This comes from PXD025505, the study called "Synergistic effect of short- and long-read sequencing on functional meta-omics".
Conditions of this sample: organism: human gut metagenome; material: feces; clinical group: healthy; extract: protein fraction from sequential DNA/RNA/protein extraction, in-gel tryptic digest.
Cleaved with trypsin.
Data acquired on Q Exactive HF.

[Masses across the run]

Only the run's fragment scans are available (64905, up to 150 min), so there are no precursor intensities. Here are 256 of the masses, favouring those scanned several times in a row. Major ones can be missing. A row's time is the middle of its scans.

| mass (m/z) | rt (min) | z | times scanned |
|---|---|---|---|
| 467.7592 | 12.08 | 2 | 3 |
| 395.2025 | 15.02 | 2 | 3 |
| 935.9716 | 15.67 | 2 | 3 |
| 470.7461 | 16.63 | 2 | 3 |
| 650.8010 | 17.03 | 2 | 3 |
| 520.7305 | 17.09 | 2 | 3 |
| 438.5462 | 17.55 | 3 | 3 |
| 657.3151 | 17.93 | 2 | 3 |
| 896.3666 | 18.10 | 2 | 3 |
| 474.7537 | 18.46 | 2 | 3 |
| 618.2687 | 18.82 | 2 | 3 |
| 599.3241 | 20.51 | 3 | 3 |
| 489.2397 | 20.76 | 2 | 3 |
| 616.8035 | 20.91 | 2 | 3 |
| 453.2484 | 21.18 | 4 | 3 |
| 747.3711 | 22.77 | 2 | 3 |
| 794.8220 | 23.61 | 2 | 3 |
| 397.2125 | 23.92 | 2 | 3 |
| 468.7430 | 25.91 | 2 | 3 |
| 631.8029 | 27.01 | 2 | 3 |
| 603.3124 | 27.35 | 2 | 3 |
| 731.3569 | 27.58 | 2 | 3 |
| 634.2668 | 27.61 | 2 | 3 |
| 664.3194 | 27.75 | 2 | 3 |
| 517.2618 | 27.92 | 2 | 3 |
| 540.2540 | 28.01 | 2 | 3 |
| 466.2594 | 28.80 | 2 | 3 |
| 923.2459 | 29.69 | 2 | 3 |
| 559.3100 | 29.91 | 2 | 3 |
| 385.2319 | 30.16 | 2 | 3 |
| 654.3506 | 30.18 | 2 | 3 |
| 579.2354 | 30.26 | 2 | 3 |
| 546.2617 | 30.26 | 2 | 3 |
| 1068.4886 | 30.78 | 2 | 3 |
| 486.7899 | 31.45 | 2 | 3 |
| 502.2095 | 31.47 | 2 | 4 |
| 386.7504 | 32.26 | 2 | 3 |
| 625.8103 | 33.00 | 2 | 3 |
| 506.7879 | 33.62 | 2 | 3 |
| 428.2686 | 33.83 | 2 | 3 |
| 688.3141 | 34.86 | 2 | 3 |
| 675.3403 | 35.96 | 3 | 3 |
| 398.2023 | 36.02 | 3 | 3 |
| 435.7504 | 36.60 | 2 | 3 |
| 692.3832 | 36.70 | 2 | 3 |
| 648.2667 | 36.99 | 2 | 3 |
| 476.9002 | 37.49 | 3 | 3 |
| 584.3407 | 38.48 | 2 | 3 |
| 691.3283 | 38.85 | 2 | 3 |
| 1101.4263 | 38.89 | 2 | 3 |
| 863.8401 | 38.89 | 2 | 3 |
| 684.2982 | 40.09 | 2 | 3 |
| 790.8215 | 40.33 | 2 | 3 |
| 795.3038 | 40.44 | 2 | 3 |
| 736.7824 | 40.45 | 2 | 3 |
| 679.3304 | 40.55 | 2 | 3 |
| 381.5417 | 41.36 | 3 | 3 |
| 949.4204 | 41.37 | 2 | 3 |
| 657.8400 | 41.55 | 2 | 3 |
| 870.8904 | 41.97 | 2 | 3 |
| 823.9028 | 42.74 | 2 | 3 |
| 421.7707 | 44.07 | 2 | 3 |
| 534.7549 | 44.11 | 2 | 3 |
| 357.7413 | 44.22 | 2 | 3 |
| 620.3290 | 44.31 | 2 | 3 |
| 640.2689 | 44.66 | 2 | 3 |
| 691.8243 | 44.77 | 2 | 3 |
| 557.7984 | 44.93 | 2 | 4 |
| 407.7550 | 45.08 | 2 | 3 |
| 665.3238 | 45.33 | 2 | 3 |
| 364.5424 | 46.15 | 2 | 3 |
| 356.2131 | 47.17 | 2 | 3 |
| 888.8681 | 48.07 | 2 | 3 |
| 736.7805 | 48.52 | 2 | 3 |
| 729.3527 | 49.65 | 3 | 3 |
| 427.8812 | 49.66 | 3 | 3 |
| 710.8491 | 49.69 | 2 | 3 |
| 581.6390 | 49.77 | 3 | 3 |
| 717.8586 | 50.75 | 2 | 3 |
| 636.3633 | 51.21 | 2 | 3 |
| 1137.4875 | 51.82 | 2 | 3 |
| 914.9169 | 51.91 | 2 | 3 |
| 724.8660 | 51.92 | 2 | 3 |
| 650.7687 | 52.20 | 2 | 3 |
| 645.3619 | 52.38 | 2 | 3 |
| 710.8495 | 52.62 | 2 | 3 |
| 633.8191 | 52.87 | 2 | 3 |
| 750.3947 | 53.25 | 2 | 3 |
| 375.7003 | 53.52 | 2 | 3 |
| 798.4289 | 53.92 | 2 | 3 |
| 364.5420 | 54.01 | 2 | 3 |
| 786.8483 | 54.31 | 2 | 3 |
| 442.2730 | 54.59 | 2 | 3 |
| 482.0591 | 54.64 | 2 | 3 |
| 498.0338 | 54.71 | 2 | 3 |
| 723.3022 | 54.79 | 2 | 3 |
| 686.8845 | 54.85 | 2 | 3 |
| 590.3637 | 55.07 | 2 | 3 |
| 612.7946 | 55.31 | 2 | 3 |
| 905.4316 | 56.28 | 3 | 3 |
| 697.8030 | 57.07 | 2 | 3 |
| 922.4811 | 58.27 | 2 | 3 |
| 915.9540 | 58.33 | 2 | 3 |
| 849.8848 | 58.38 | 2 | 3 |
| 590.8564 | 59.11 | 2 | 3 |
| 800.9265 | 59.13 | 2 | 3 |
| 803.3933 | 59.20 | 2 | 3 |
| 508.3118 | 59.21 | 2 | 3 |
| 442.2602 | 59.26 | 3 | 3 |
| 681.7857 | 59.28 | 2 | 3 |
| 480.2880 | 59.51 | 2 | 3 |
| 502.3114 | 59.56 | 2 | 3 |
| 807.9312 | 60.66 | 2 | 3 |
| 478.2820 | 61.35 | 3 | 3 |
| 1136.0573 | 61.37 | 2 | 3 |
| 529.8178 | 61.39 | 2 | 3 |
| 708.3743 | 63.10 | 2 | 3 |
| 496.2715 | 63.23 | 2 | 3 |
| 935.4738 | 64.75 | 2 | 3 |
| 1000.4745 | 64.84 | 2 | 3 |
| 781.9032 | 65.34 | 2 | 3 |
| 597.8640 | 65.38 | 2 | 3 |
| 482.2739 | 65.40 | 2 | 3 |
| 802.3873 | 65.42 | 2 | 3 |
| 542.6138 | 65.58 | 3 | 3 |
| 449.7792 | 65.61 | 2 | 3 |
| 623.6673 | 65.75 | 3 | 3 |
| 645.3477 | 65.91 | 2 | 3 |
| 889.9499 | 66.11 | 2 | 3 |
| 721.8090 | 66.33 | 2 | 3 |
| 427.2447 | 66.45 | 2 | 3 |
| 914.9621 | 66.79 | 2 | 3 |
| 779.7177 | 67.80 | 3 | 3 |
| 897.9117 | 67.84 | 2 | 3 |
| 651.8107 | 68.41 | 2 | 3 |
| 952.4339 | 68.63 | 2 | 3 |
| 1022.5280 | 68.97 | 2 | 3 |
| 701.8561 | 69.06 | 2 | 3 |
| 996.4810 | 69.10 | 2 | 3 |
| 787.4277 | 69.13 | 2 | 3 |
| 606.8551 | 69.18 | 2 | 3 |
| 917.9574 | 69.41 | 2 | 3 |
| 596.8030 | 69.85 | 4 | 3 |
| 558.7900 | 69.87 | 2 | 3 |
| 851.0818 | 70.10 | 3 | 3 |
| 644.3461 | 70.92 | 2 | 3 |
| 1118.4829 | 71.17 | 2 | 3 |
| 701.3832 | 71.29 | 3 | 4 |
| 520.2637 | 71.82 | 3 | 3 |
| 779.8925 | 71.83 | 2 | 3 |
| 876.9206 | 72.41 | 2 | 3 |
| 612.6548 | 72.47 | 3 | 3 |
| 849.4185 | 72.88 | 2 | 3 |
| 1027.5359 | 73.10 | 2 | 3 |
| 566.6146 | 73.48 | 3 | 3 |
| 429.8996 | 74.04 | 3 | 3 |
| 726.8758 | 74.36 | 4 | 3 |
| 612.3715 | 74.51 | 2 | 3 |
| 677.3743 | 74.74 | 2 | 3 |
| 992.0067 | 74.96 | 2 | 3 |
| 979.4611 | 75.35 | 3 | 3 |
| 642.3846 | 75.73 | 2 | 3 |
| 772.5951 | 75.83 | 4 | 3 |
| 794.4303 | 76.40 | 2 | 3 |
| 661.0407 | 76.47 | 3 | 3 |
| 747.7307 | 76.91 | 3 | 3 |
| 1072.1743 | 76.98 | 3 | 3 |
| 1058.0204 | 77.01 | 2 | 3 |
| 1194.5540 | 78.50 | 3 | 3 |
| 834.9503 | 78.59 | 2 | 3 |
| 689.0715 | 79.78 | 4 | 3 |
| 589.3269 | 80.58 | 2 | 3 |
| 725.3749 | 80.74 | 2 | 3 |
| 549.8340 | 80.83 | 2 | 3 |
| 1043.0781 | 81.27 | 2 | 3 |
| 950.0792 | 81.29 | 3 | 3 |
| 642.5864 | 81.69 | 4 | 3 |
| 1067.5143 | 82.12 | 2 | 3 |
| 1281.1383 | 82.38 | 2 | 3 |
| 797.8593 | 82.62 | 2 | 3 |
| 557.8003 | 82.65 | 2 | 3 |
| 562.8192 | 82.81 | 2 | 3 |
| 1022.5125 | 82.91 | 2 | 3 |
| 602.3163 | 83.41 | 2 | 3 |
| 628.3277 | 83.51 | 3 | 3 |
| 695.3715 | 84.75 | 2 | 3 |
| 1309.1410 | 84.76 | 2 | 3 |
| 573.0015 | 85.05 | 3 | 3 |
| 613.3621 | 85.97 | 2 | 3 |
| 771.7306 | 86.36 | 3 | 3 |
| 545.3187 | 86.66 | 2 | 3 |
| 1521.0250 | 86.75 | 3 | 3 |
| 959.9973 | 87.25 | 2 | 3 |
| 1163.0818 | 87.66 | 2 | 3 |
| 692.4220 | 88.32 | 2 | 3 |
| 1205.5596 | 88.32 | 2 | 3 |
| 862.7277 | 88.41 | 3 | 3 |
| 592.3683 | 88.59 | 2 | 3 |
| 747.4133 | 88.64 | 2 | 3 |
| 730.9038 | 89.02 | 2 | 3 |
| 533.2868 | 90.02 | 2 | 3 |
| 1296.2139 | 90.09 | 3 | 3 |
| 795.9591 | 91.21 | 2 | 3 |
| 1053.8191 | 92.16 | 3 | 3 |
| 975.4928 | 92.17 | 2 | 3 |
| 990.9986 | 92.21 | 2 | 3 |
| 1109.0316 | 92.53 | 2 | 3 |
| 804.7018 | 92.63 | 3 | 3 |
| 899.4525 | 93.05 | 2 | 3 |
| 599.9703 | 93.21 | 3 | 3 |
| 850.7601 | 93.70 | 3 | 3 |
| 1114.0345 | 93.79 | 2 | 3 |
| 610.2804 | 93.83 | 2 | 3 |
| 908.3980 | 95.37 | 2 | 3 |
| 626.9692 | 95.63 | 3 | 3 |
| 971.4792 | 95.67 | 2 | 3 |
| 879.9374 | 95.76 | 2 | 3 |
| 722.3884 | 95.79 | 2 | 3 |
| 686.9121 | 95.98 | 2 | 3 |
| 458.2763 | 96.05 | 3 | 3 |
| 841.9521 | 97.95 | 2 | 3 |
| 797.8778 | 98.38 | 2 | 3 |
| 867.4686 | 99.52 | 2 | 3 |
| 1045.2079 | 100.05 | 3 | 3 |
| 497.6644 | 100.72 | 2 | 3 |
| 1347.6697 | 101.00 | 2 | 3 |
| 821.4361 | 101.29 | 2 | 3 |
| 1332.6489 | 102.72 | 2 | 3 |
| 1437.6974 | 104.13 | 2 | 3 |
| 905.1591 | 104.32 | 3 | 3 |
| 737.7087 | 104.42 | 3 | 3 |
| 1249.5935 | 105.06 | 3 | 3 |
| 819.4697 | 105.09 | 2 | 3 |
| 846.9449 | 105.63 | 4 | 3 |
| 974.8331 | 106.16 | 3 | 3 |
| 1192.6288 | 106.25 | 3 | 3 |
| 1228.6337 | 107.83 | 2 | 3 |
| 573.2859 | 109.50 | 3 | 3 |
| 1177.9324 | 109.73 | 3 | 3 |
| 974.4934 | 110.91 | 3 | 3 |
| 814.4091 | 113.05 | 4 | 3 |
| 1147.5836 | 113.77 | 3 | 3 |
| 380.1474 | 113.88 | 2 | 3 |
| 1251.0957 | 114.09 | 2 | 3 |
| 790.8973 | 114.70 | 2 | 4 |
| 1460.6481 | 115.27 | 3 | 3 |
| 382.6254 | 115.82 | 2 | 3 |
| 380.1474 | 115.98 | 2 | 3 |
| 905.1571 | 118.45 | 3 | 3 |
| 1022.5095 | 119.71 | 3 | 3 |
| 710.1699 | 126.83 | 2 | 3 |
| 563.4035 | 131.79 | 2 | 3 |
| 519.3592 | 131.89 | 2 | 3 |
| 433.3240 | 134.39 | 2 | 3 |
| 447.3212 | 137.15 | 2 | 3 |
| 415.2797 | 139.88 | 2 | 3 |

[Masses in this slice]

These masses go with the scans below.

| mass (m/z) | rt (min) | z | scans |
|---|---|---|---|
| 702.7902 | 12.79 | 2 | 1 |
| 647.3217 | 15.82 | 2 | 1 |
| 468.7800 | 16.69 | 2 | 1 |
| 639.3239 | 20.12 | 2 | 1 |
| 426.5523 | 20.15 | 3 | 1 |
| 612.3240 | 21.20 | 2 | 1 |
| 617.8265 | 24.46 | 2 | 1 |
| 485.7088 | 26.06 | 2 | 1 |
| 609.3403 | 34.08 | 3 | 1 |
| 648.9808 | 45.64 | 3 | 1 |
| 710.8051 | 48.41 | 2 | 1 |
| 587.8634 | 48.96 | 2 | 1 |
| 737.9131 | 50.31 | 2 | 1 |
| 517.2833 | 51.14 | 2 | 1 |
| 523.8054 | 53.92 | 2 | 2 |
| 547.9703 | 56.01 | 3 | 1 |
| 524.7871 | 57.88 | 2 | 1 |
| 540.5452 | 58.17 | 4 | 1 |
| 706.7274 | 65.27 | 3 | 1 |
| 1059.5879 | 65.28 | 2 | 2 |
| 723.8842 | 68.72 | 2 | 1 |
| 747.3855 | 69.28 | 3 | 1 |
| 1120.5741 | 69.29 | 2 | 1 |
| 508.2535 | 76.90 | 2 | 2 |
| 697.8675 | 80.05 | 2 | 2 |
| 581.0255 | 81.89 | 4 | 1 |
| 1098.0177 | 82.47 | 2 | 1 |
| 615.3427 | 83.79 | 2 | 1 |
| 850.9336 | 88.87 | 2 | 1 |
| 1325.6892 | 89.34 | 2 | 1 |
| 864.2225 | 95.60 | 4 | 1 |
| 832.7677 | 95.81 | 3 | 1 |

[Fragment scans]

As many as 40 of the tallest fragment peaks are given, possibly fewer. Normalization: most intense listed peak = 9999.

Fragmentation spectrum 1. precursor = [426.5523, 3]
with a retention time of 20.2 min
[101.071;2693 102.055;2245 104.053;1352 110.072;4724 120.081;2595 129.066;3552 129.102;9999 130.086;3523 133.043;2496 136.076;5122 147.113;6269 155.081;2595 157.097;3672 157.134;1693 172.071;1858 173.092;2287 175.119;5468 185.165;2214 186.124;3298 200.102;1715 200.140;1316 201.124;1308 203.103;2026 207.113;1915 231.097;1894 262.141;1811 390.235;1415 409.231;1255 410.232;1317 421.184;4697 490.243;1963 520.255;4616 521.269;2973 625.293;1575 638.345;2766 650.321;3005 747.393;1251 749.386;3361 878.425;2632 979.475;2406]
Fragment ions: y1 +K 147.113, y2 +D 262.141, y3 +K 390.235, y4 +M 521.269, y5 +E 650.321, y6 +V 749.386, y7 +E 878.425, y8 +T 979.475, y8++ 490.243, b2 +VG 157.097, y1-NH3 130.086, a2 129.102, a3 200.140, int(GAA) 200.102, imm E 102.055, imm M 104.053
What it could be:
#1 VGAATEVEMKDK - near certain

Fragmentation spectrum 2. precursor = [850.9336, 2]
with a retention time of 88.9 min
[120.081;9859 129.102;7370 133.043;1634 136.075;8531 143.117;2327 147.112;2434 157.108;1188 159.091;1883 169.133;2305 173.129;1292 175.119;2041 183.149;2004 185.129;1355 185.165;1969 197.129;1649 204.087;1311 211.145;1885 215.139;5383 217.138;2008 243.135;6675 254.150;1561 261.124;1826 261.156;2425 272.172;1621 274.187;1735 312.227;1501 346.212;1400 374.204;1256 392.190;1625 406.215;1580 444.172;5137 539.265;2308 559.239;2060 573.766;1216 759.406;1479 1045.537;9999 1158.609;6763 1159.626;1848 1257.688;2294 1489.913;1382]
Fragment ions: y1 +R 175.119, y2 +V 274.187, y6 759.406, y10 1045.537, y11 +L 1158.609, y12 +V 1257.688, b5 444.172, y1-H2O 157.108, imm W 159.091
What it could be:
#1 DADAAVLGASALGWEVR - very likely

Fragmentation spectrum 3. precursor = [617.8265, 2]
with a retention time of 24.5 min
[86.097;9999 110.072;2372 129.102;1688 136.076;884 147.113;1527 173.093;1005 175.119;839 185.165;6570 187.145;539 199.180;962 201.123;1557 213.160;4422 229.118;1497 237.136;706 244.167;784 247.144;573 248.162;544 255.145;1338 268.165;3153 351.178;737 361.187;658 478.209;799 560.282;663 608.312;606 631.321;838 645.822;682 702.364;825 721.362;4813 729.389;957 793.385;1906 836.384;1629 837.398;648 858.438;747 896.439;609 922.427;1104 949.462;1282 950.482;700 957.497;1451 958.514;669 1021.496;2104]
Fragment ions: y1 +K 147.113, y2 +T 248.162, y5 +NM(ox)V 608.312, y7 +GQ 793.385, y8 +E 922.427, y9 +V 1021.496, b2 +VI 213.160, y1-H2O 129.102, y7-CH4SO 729.389, y9-CH4SO 957.497, a2 185.165, int(VT) 201.123, int(VE) 229.118, imm L/I 86.097
What it could be:
#1 VIVEGQNM(ox)VTK via the M+1 peak - near certain

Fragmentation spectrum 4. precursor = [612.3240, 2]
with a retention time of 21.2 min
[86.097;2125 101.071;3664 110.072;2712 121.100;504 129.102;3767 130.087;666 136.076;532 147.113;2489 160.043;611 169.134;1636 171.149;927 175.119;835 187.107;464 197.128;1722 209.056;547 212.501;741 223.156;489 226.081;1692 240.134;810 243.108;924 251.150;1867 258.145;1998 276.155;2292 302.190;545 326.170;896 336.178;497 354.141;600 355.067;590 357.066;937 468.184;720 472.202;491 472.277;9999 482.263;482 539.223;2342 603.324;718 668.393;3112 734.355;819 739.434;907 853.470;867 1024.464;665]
Fragment ions: y1 +K 147.113, y2 +E 276.155, y4 +PV 472.277, y6 +PV 668.393, y7 +A 739.434, y8 +N 853.470, b2 +QN 243.108, y1-H2O 129.102, y1-NH3 130.087, y2-H2O 258.145, y9-H2O++ 482.263, b2-NH3 226.081, b3-NH3 354.141, b4-NH3 468.184, b5-NH3 539.223, b7-H2O 734.355, a1 101.071, int(PV-CO) 169.134, int(PV) 197.128, int(PVE) 326.170
What it could be:
#1 QNQNAPVPVEK - near certain

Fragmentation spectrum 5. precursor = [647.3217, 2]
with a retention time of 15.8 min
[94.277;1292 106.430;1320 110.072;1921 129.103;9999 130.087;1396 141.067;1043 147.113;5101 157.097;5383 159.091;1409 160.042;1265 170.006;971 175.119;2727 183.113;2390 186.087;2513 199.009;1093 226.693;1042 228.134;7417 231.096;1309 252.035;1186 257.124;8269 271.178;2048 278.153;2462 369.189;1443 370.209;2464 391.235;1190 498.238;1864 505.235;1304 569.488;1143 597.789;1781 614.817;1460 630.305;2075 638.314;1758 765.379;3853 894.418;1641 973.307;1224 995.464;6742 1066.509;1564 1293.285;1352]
Compared with scan 1, the neutral mass is about 15.99 Da heavier. Recurring here: scan 1's b2 and y1. Moved by the same mass, divided by the ion's charge: scan 1's y6 to 765.379, y7 to 894.418, y8 to 995.464, y8++ to 498.238.
Fragment ions: y1 +K 147.113, y6 765.379, y7 +E 894.418, y8 +T 995.464, y8++ 498.238, y9 +A 1066.509, y11++ +GA 597.789, b2 +VG 157.097, b3 +A 228.134, y1-NH3 130.087, a2 129.103, precursor-H2O++ 638.314, int(TE) 231.096
What it could be:
#1 VGAATEVEM(ox)KDK - near certain

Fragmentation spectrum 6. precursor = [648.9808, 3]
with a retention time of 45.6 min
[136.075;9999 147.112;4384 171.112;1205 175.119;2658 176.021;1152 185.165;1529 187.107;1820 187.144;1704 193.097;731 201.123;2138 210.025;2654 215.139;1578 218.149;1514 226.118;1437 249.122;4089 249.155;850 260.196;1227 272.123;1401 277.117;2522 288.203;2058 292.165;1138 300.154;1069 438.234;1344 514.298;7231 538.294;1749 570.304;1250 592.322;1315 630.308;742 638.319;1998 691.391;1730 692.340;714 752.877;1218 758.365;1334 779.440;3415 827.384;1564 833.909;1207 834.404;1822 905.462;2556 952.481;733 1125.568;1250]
Fragment ions: y1 +R 175.119, y2 +L 288.203, y4 +PE 514.298, y6 +ED 758.365, y14++ 827.384, b2 +YK 292.165, int(DGV) 272.123, imm Y 136.075
What it could be:
#1 YKDGVAYDKFEDPELR - very likely

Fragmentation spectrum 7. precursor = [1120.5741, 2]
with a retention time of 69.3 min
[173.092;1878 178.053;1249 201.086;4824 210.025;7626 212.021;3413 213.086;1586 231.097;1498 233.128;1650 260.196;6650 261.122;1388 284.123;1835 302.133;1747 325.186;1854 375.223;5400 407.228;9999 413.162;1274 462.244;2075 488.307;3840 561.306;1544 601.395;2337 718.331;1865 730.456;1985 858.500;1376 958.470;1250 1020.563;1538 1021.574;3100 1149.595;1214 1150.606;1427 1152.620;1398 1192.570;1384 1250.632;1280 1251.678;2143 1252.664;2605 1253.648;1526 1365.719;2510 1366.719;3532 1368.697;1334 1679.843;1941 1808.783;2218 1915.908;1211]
Fragment ions: y3 +PYK 407.228, y16 1679.843, y18++ +HV 958.470, b3 +NPI 325.186, b4 +H 462.244, b5 +V 561.306, b11 1192.570, b14++ +GAD 718.331
What it could be:
#1 NPIHVTDC(cam)ALAGADIATIPYK - very likely

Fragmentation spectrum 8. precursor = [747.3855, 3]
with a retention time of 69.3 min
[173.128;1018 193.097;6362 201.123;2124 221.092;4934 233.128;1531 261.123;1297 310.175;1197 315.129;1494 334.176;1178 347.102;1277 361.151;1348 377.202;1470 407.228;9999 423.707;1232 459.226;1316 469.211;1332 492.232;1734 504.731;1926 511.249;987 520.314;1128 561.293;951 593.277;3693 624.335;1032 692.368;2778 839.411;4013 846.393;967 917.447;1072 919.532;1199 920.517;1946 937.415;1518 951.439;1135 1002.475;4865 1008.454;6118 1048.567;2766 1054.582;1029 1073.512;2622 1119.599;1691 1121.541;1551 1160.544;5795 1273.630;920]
Fragment ions: y2 +YK 310.175, y3 +P 407.228, y4 +I 520.314, y8 920.517, y10 +GA 1048.567, y11 +A 1119.599, b8 937.415, b8++ 469.211, b9 +A 1008.454, b9++ 504.731, b10 +L 1121.541, b18++ 917.447, int(AGAD) 315.129, int(DC(cam)A) 347.102
What it could be:
#1 NPIHVTDC(cam)ALAGADIATIPYK - very likely
Probable co-eluting peptide: GYLSAYFVTDTEK, 2+, precursor 747.36. Ions: b2 221.092, b3 334.176, y3 377.202, y4 492.232, y5 593.277, y7 839.411, y8 1002.475, y9 1073.512, y10 1160.544, y11 1273.630

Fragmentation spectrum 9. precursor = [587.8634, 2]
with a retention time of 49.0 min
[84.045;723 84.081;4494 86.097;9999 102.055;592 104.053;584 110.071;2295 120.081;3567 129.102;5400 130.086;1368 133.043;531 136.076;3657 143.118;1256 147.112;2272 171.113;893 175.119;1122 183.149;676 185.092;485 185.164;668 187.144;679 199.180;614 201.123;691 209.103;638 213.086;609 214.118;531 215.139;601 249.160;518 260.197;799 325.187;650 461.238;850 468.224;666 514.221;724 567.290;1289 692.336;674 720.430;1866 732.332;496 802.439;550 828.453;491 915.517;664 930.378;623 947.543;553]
Fragment ions: y1 +K 147.112, y2 +I 260.197, y6 720.430, y8 +NI 947.543, b7 802.439, b8 +L 915.517, y1-H2O 129.102, y1-NH3 130.086, b3-NH3 325.187, int(IPSY) 461.238, imm K-NH3 84.081, imm L/I 86.097, imm Y 136.076
What it could be:
#1 KVNIPSYLIK - near certain

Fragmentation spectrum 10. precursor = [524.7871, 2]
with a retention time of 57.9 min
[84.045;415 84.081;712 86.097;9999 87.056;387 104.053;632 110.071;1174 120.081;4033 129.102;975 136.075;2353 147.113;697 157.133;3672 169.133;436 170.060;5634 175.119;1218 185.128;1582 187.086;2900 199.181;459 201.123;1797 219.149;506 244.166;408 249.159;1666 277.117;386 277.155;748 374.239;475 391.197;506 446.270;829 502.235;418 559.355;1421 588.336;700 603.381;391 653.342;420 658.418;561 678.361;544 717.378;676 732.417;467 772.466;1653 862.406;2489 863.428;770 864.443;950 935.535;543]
Fragment ions: y1 +K 147.113, y3 +NI 374.239, y5 +DV 588.336, y6 +E 717.378, y7 +F 864.443, b2 +AL 185.128, y1-H2O 129.102, a2 157.133, int(FE) 277.117, imm E-H2O 84.045, imm K-NH3 84.081, imm L/I 86.097, imm N 87.056, imm F 120.081
What it could be:
#1 ALFEDVNIK - near certain
Probable co-eluting peptide: IYNVIGTLR, 2+, precursor 524.81. Ions: y1 175.119, b2 277.155, b3 391.197, y4 446.270, y5 559.355, y7 772.466, y8 935.535

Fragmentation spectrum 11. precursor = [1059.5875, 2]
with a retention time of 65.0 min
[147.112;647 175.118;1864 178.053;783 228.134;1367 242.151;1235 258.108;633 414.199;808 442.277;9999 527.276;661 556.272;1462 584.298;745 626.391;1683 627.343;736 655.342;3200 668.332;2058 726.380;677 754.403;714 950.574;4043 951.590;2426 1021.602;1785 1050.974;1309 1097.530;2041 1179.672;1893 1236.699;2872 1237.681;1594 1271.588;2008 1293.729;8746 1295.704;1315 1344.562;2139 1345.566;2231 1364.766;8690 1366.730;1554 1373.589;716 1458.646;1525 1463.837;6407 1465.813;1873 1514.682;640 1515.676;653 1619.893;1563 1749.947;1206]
Fragment ions: y1 +R 175.118, y4 +PAV 442.277, y6 +AI 626.391, y9 +PIN 950.574, y10 +A 1021.602, y12 +GT 1179.672, y13 +G 1236.699, y14 +G 1293.729, y15 +A 1364.766, y16 +V 1463.837, y18 +GV 1619.893, b3 +AAV 242.151, b6 +QEG 556.272, b7 +V 655.342, b8 +V 754.403, a7 627.343, int(VQ) 228.134, int(QE) 258.108, int(VQEG) 414.199
What it could be:
#1 AAVQEGVVAGGGTAPINAIPAVR - near certain

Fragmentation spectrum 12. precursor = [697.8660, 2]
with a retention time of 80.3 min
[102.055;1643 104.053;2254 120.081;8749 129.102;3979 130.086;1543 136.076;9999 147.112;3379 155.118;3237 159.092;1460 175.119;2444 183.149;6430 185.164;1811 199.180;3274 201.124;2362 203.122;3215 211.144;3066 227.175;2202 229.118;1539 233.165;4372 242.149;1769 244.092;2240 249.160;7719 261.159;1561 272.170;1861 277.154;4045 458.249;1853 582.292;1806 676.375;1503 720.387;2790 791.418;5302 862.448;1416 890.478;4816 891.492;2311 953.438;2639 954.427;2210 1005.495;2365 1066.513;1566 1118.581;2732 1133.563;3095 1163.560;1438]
Fragment ions: y1 +R 175.119, y2 +P 272.170, y3 +W 458.249, y5 +YV 720.387, y6 +A 791.418, y7 +V 890.478, y9 +NE 1133.563, b2 +LF 261.159, a2 233.165, imm E 102.055, imm F 120.081, imm Y 136.076, imm W 159.092
What it could be:
#1 LFNEVAYVWPR via the M+1 peak - near certain

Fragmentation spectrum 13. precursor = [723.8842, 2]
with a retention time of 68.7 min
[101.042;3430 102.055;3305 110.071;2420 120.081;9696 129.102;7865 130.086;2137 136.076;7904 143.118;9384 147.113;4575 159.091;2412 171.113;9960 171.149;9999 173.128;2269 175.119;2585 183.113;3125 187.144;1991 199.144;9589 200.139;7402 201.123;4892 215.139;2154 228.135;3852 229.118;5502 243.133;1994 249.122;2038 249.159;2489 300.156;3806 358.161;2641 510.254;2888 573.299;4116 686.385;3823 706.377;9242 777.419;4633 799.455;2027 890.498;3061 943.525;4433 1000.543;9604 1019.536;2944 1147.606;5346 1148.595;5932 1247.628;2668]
Fragment ions: y5 573.299, y6 +I 686.385, y9 +GSL 943.525, y10 +G 1000.543, y11 +F 1147.606, b2 +GL 171.113, b3 +E 300.156, y1-H2O 102.055, a2 143.118, imm F 120.081
What it could be:
#1 GLEFGGSLIRPEAT - near certain

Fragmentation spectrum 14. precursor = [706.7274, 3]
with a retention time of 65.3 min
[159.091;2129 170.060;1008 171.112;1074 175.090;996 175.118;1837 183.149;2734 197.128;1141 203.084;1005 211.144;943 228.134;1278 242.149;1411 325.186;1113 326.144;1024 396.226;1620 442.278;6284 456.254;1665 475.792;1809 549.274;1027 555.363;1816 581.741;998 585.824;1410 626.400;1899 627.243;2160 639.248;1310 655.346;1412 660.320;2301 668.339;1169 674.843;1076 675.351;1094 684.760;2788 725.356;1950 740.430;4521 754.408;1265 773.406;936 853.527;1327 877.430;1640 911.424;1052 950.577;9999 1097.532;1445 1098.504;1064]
Same neutral mass as scan 11, in a different charge state and at about the same time. Shared peaks include that scan's b3, b7, b8, y1, y4, y6 and y9.
Fragment ions: y1 +R 175.118, y4 +PAV 442.278, y5 +I 555.363, y6 +A 626.400, y7 +N 740.430, y8 +I 853.527, y9 +P 950.577, y9++ 475.792, b3 +AAV 242.149, b7 655.346, b8 +V 754.408, int(AV) 171.112, int(PI-CO) 183.149, int(PI) 211.144, int(VQ) 228.134, int(PIN) 325.186, int(APIN) 396.226
What it could be:
#1 AAVQEGVVAGGGTAPINAIPAVR - very likely
Probable co-eluting peptide: RGEIPDGWEGMDIGPETEK, 3+, precursor 705.99. Ions: b4 456.254, y6 660.320, b6 668.339, b7 725.356, y7 773.406

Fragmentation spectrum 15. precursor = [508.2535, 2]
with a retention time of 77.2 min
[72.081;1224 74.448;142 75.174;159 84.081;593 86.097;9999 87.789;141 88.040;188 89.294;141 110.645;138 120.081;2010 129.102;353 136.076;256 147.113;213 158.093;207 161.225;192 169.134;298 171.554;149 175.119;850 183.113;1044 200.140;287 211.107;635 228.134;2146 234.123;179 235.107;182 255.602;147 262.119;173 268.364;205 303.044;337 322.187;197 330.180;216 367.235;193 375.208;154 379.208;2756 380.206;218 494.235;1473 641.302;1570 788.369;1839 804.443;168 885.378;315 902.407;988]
Fragment ions: y1 +R 175.119, y2 +F 322.187, y3 +G 379.208, y4 +D 494.235, y5 +F 641.302, y6 +F 788.369, y7 +N 902.407, b2 +LN 228.134, y1-NH3 158.093, y7-NH3 885.378, b2-NH3 211.107, a2 200.140, int(NF-CO) 234.123, int(NF) 262.119, imm L/I 86.097, imm D 88.040, imm F 120.081
What it could be:
#1 LNFFDGFR - toss-up
#2 INFFDGFR - toss-up
Leucine and isoleucine cannot be told apart here.

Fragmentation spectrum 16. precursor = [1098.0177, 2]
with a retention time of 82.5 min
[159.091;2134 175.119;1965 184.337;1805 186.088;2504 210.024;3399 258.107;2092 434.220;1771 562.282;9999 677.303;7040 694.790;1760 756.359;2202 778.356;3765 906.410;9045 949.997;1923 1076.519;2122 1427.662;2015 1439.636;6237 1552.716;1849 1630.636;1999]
Fragment ions: y4 434.220, y6 +GA 562.282, y7 +N(deam) 677.303, y8 +T 778.356, y10 +GA 906.410, y12 +AV 1076.519, y15 +DTF 1439.636, y16 +L 1552.716, b7 756.359, int(QE) 258.107, imm W 159.091
What it could be:
#1 AAGQEWLDTFAVGATN(deam)GAATDK - very likely

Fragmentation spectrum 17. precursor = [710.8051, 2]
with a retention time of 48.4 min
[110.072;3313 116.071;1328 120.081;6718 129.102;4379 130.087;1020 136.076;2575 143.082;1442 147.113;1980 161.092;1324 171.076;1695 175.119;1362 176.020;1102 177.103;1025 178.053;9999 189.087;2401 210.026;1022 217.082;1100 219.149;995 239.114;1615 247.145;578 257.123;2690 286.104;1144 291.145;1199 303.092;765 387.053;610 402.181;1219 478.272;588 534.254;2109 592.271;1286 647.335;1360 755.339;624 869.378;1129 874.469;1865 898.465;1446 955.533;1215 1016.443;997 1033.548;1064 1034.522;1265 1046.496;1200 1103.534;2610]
Fragment ions: y2 +HT 257.123, y5 +ATY 592.271, y6 +Y 755.339, y7 +N 869.378, y8 +F 1016.443, b2 +ST 189.087, y2-H2O 239.114, y3-H2O 402.181, b2-H2O 171.076, b3-H2O 286.104, a2 161.092, imm H 110.072, imm F 120.081, imm Y 136.076
What it could be:
#1 STDTFNYATYHT - near certain

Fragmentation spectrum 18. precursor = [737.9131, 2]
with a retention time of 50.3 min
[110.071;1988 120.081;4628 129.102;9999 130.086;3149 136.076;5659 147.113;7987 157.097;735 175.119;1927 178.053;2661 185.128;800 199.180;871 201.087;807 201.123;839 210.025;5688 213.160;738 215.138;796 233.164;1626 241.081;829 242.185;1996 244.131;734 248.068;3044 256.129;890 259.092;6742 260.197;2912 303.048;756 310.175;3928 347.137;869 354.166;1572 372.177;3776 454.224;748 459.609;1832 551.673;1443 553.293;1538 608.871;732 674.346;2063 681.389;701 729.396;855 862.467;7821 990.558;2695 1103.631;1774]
Fragment ions: y1 +K 147.113, y2 +Y 310.175, y7 862.467, y8 +K 990.558, y9 +I 1103.631, y10++ +I 608.871, b2 +EE 259.092, b3 +I 372.177, y1-H2O 129.102, y1-NH3 130.086, b2-H2O 241.081, b3-H2O 354.166, precursor-NH3++ 729.396, int(LV) 213.160, int(IK) 242.185, imm Y 136.076
What it could be:
#1 EEIIKPENLVYK - near certain

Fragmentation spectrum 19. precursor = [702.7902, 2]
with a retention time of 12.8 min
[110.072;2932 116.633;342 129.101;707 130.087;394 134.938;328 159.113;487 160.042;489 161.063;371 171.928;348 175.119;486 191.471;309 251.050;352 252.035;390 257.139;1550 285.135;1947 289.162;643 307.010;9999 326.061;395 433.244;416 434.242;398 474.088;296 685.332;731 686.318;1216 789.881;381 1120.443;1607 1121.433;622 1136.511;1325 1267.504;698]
Fragment ions: y1 +R 175.119, y2 +N 289.162, y9 1120.443, y10 +F 1267.504, b2 +HF 285.135, a2 257.139, imm H 110.072
What it could be:
#1 HFAC(cam)NNQEDNR - very likely

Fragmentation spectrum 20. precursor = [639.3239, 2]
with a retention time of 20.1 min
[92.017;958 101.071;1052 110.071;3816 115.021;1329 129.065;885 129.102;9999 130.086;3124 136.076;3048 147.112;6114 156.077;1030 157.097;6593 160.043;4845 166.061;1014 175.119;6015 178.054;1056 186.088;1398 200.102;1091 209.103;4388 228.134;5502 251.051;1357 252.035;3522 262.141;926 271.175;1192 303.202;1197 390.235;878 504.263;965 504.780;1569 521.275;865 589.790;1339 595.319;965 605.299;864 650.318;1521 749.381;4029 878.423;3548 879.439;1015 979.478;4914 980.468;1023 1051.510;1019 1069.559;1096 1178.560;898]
Same neutral mass as scan 1, at another charge and at about the same time. The peaks in common include scan 1's y1, y2, y3, y4, y5, y6, y7 and y8.
Fragment ions: y1 +K 147.112, y2 +D 262.141, y3 +K 390.235, y4 +M 521.275, y5 +E 650.318, y6 +V 749.381, y7 +E 878.423, y8 +T 979.478, y11++ +GAA 589.790, b2 +VG 157.097, b3 +A 228.134, y1-NH3 130.086, a2 129.102, int(GA-CO) 101.071, int(GA) 129.065, int(GAA) 200.102
What it could be:
#1 VGAATEVEMKDK - near certain

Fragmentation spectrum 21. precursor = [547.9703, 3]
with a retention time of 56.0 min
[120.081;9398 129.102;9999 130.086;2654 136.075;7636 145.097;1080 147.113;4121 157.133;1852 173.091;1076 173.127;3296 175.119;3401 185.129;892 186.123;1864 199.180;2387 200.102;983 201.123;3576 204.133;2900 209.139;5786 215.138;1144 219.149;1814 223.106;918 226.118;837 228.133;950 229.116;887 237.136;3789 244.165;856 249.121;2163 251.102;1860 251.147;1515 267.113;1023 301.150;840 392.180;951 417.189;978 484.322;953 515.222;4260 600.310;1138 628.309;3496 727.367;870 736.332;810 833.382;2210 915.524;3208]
Fragment ions: y1 +K 147.113, y2 +G 204.133, y9 915.524, b2 +HV 237.136, b4 +YD 515.222, b5 +L 628.309, b6 +V 727.367, y1-H2O 129.102, y1-NH3 130.086, y2-H2O 186.123, a2 209.139, a5 600.310, int(GDK) 301.150, int(YDL) 392.180, imm Y 136.075
What it could be:
#1 HVYDLVGDKLNALGK - very likely

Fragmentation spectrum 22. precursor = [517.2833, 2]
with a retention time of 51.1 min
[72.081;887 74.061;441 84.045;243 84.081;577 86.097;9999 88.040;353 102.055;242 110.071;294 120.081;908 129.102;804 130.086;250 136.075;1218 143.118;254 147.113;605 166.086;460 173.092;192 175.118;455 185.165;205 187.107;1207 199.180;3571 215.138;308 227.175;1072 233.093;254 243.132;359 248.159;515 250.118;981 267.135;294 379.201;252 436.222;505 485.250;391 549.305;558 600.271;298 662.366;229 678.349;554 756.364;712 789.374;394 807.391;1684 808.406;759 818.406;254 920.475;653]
Fragment ions: y1 +K 147.113, y2 +T 248.159, y3 +M 379.201, y4 +G 436.222, y5 +L 549.305, y6 +E 678.349, y7 +E 807.391, y8 +L 920.475, b2 +IL 227.175, y1-H2O 129.102, y1-NH3 130.086, y7-H2O 789.374, a2 199.180, int(LE-CO) 215.138, int(MT) 233.093, int(LE) 243.132, imm T 74.061, imm E-H2O 84.045, imm K-NH3 84.081, imm L/I 86.097, imm E 102.055
What it could be:
#1 ILEELGMTK - near certain

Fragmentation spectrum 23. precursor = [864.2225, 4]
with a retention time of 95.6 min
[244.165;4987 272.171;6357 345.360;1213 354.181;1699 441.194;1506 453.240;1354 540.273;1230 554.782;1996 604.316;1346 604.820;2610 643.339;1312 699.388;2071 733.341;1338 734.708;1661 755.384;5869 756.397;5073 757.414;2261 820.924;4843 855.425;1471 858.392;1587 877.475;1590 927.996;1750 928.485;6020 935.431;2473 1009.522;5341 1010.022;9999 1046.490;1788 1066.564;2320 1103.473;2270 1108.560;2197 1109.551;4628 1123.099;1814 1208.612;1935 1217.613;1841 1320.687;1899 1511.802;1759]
Fragment ions: y2 +PK 244.165, y14++ 699.388, y15 +N 1511.802, y15++ 756.397, y16++ +E 820.924, y17++ +L 877.475, y18++ +T 927.996, y19++ +Y 1009.522, b7 755.384, b11 1108.560, b11++ 554.782, b12++ +V 604.316, b13 +L 1320.687, b9-H2O++ 453.240, b12++ M+1 604.820, y19++ M+1 1010.022
What it could be:
#1 KPEETGLPAANVLIYTLENGATVVVRPSGTEPK via the M+3 peak - very likely

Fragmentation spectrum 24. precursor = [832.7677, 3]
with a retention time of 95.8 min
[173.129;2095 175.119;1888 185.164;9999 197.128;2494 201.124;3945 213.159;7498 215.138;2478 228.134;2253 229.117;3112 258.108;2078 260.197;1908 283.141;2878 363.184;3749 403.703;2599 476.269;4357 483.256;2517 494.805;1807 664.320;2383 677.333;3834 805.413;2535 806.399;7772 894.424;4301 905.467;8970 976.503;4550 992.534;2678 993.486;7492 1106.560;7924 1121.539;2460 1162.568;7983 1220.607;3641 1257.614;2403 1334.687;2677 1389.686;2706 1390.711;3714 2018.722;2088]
Fragment ions: y3 +SEK 363.184, y4 +L 476.269, y7 +C(cam)AV 806.399, y7++ 403.703, y8 +V 905.467, y9 +A 976.503, y11 +GE 1162.568, y14 +GGL 1389.686, b2 +IV 213.159, b8 894.424, b9 +V 993.486, b10 +I 1106.560, b12 +GG 1220.607, b14 +LG 1390.711, a2 185.164, int(IGG) 228.134, int(GEA) 258.108
What it could be:
#1 IVTAEEHNVIGGLGEAVC(cam)AVLSEK via the M+1 peak - toss-up
#2 VITAEEHNVIGGLGEAVC(cam)AVLSEK via the M+1 peak - toss-up
Another sequence also explains some of the peaks.

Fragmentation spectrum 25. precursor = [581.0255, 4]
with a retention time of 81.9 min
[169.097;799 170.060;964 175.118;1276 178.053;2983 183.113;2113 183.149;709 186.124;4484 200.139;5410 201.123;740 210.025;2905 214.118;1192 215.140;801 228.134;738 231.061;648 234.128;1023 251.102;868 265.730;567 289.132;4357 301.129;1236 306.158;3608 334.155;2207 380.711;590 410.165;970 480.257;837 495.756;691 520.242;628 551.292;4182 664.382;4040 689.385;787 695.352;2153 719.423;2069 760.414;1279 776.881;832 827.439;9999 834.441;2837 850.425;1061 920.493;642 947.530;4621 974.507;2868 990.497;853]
Fragment ions: y6 689.385, y7 +A 760.414, y7++ 380.711, y9 +TE 990.497, y9++ 495.756, y12++ +HYV 695.352, y13++ +Y 776.881, y14++ +F 850.425, b2 +NL 228.134, a2 200.139
What it could be:
#1 NLDDYFYHYVTEAGKEVEK via the M+1 peak - very likely

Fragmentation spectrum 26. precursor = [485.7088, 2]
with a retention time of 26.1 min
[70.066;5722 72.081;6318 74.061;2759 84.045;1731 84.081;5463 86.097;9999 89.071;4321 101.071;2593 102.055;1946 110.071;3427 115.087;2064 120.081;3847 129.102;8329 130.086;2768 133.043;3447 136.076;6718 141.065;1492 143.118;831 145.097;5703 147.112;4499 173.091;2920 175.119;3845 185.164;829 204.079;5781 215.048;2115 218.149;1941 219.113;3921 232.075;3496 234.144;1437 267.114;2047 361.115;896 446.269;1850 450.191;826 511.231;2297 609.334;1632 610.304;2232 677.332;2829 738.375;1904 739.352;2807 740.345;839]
Fragment ions: y1 +K 147.112, y4 +C(cam)GF 511.231, y5 +V 610.304, y6 +E 739.352, y7++ +C(cam) 450.191, b2 +AC(cam) 232.075, b3 +E 361.115, y1-H2O 129.102, y1-NH3 130.086, a2 204.079, imm V 72.081, imm E-H2O 84.045, imm K-NH3 84.081, imm E 102.055, imm F 120.081, imm C(cam) 133.043
What it could be:
#1 AC(cam)EVC(cam)GFK - near certain

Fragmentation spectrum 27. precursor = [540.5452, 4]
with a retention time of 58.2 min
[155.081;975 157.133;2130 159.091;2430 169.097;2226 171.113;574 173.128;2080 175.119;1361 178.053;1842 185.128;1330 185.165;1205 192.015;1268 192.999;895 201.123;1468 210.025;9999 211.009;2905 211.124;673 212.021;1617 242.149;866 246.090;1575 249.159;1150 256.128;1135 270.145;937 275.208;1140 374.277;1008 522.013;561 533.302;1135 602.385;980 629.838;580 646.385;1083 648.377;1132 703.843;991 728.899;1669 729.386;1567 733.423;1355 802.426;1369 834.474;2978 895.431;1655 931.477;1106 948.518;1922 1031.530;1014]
Fragment ions: y2 +KK 275.208, y3 +V 374.277, y5 +EV 602.385, y11++ 629.838, y13++ +PT 728.899, y14++ +F 802.426, b2-H2O 155.081, b3-H2O 256.128
What it could be:
#1 ATTPAIFPTHTEAFAEVVKK via the M+1 peak - very likely

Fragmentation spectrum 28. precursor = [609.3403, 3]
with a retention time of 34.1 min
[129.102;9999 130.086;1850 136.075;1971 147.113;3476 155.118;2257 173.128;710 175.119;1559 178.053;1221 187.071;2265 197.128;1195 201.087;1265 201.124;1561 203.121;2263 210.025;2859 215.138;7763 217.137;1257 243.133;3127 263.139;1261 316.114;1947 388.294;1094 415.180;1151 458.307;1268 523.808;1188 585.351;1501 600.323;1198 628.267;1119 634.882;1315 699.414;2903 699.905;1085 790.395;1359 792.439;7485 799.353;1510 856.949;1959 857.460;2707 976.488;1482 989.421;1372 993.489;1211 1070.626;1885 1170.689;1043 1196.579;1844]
Fragment ions: y1 +K 147.113, y3 +LK 388.294, y9 1070.626, y10++ +V 585.351, y11++ +V 634.882, y12++ +E 699.414, y14++ +GE 792.439, y15++ +E 856.949, b2 +LE 243.133, y1-H2O 129.102, y1-NH3 130.086, y5-NH3 600.323, a2 215.138, int(VT-CO) 173.128, int(EG) 187.071, int(VT) 201.124, int(EGE) 316.114, int(GEEV) 415.180
What it could be:
#1 LEGEEVVVTRPNDLKK - near certain

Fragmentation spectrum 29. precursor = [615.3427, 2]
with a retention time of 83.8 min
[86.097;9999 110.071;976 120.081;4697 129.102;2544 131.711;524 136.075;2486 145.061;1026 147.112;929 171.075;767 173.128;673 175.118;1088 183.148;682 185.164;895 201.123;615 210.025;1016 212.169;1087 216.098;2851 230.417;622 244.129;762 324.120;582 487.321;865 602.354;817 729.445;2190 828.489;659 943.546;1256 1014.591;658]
Fragment ions: y1 +K 147.112, y5 487.321, y7 +LE 729.445, y9 +DV 943.546, y10 +A 1014.591, b2 +SG 145.061, b3 +A 216.098, y1-H2O 129.102, imm L/I 86.097
What it could be:
#1 SGAADVLEALGVK - near certain

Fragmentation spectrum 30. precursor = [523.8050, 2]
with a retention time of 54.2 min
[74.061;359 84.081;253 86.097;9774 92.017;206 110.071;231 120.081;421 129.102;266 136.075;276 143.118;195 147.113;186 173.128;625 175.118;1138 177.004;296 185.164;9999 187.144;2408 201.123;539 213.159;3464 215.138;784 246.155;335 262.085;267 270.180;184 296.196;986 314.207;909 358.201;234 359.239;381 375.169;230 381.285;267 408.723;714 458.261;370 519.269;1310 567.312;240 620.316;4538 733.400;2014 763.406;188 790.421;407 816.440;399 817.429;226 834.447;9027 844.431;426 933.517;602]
Fragment ions: y1 +R 175.118, y2 +A 246.155, y3 +L 359.239, y4 +C(cam) 519.269, y5 +T 620.316, y6 +L 733.400, y7 +T 834.447, y8 +V 933.517, b2 +LV 213.159, b3 +T 314.207, y6-H2O++ 358.201, y7-H2O 816.440, y7-NH3 817.429, y7-H2O++ 408.723, y8-H2O++ 458.261, b3-H2O 296.196, a2 185.164, int(VT-CO) 173.128, int(TL-CO) 187.144, int(VT) 201.123, int(TL) 215.138, int(TC(cam)) 262.085, int(LTC(cam)) 375.169, imm T 74.061, imm L/I 86.097
What it could be:
#1 LVTLTC(cam)LAR - near certain

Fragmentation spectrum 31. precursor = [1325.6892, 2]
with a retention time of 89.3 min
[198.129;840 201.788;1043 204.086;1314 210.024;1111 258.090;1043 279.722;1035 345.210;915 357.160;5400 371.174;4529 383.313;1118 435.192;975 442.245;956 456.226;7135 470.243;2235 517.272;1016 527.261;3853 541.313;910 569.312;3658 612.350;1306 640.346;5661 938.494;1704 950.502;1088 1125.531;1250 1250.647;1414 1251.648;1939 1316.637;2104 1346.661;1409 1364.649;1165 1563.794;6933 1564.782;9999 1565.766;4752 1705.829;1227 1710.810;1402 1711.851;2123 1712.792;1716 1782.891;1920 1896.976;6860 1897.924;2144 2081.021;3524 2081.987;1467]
Fragment ions: y8 950.502, y11 +TKA 1250.647, y14 +PTD 1563.794, b3 +LPC(cam) 371.174, b4 +V 470.243, b5 +V 569.312, b6 +A 640.346, b9 +INA 938.494, b23++ 1251.648, a4 442.245, a5 541.313, a6 612.350, int(PC(cam)V) 357.160, int(PC(cam)VV) 456.226
What it could be:
#1 LPC(cam)VVAINAFPTDTKAELDFVEAK via the M+2 peak - likely
#2 LPC(cam)VVAIN(deam)AFPTDTKAELDFVEAK via the M+1 peak - long shot
Either deamidation, or the instrument picked a heavier isotope.

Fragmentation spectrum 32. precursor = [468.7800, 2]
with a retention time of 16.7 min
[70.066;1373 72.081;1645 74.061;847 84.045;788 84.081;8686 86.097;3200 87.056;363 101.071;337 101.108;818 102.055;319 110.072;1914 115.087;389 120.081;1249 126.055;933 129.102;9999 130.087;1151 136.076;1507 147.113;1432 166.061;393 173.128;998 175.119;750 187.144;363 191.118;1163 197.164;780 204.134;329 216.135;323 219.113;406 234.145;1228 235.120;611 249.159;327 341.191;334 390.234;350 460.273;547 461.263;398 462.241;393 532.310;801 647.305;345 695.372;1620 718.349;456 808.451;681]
Fragment ions: y1 +K 147.113, y2 +S 234.145, y4 +GV 390.234, y6 +AA 532.310, y7 +Y 695.372, y8 +L 808.451, y1-H2O 129.102, y1-NH3 130.087, y2-H2O 216.135, a1 101.108, imm V 72.081, imm K-NH3 84.081, imm L/I 86.097, imm Y 136.076
What it could be:
#1 KLYAAGVSK - near certain

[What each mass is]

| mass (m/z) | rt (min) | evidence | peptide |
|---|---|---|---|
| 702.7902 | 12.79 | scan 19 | HFAC(cam)NNQEDNR |
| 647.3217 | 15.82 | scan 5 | VGAATEVEM(ox)KDK |
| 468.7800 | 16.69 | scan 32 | KLYAAGVSK |
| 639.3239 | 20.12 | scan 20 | VGAATEVEMKDK |
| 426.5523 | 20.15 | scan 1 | VGAATEVEMKDK |
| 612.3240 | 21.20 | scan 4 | QNQNAPVPVEK |
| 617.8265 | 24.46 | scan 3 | VIVEGQNM(ox)VTK via the M+1 peak |
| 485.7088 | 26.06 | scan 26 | AC(cam)EVC(cam)GFK |
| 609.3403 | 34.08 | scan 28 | LEGEEVVVTRPNDLKK |
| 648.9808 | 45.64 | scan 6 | YKDGVAYDKFEDPELR |
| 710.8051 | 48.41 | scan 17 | STDTFNYATYHT |
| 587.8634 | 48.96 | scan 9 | KVNIPSYLIK |
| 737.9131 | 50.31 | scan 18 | EEIIKPENLVYK |
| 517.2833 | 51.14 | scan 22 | ILEELGMTK |
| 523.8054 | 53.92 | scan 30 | LVTLTC(cam)LAR |
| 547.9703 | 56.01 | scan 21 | HVYDLVGDKLNALGK |
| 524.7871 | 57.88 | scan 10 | ALFEDVNIK |
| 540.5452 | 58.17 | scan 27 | ATTPAIFPTHTEAFAEVVKK via the M+1 peak |
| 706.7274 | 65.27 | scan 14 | AAVQEGVVAGGGTAPINAIPAVR |
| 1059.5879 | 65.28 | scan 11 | AAVQEGVVAGGGTAPINAIPAVR |
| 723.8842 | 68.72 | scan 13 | GLEFGGSLIRPEAT |
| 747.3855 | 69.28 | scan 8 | NPIHVTDC(cam)ALAGADIATIPYK |
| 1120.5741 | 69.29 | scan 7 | NPIHVTDC(cam)ALAGADIATIPYK |
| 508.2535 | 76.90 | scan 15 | LNFFDGFR (I or L uncertain) |
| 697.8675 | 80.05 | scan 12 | LFNEVAYVWPR via the M+1 peak |
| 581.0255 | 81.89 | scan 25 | NLDDYFYHYVTEAGKEVEK via the M+1 peak |
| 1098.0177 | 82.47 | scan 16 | AAGQEWLDTFAVGATN(deam)GAATDK |
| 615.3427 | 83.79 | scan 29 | SGAADVLEALGVK |
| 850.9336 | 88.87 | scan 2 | DADAAVLGASALGWEVR |
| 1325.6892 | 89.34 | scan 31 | LPC(cam)VVAINAFPTDTKAELDFVEAK via the M+2 peak (uncertain) |
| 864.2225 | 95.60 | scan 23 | KPEETGLPAANVLIYTLENGATVVVRPSGTEPK via the M+3 peak |
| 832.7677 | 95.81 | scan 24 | IVTAEEHNVIGGLGEAVC(cam)AVLSEK via the M+1 peak (uncertain) |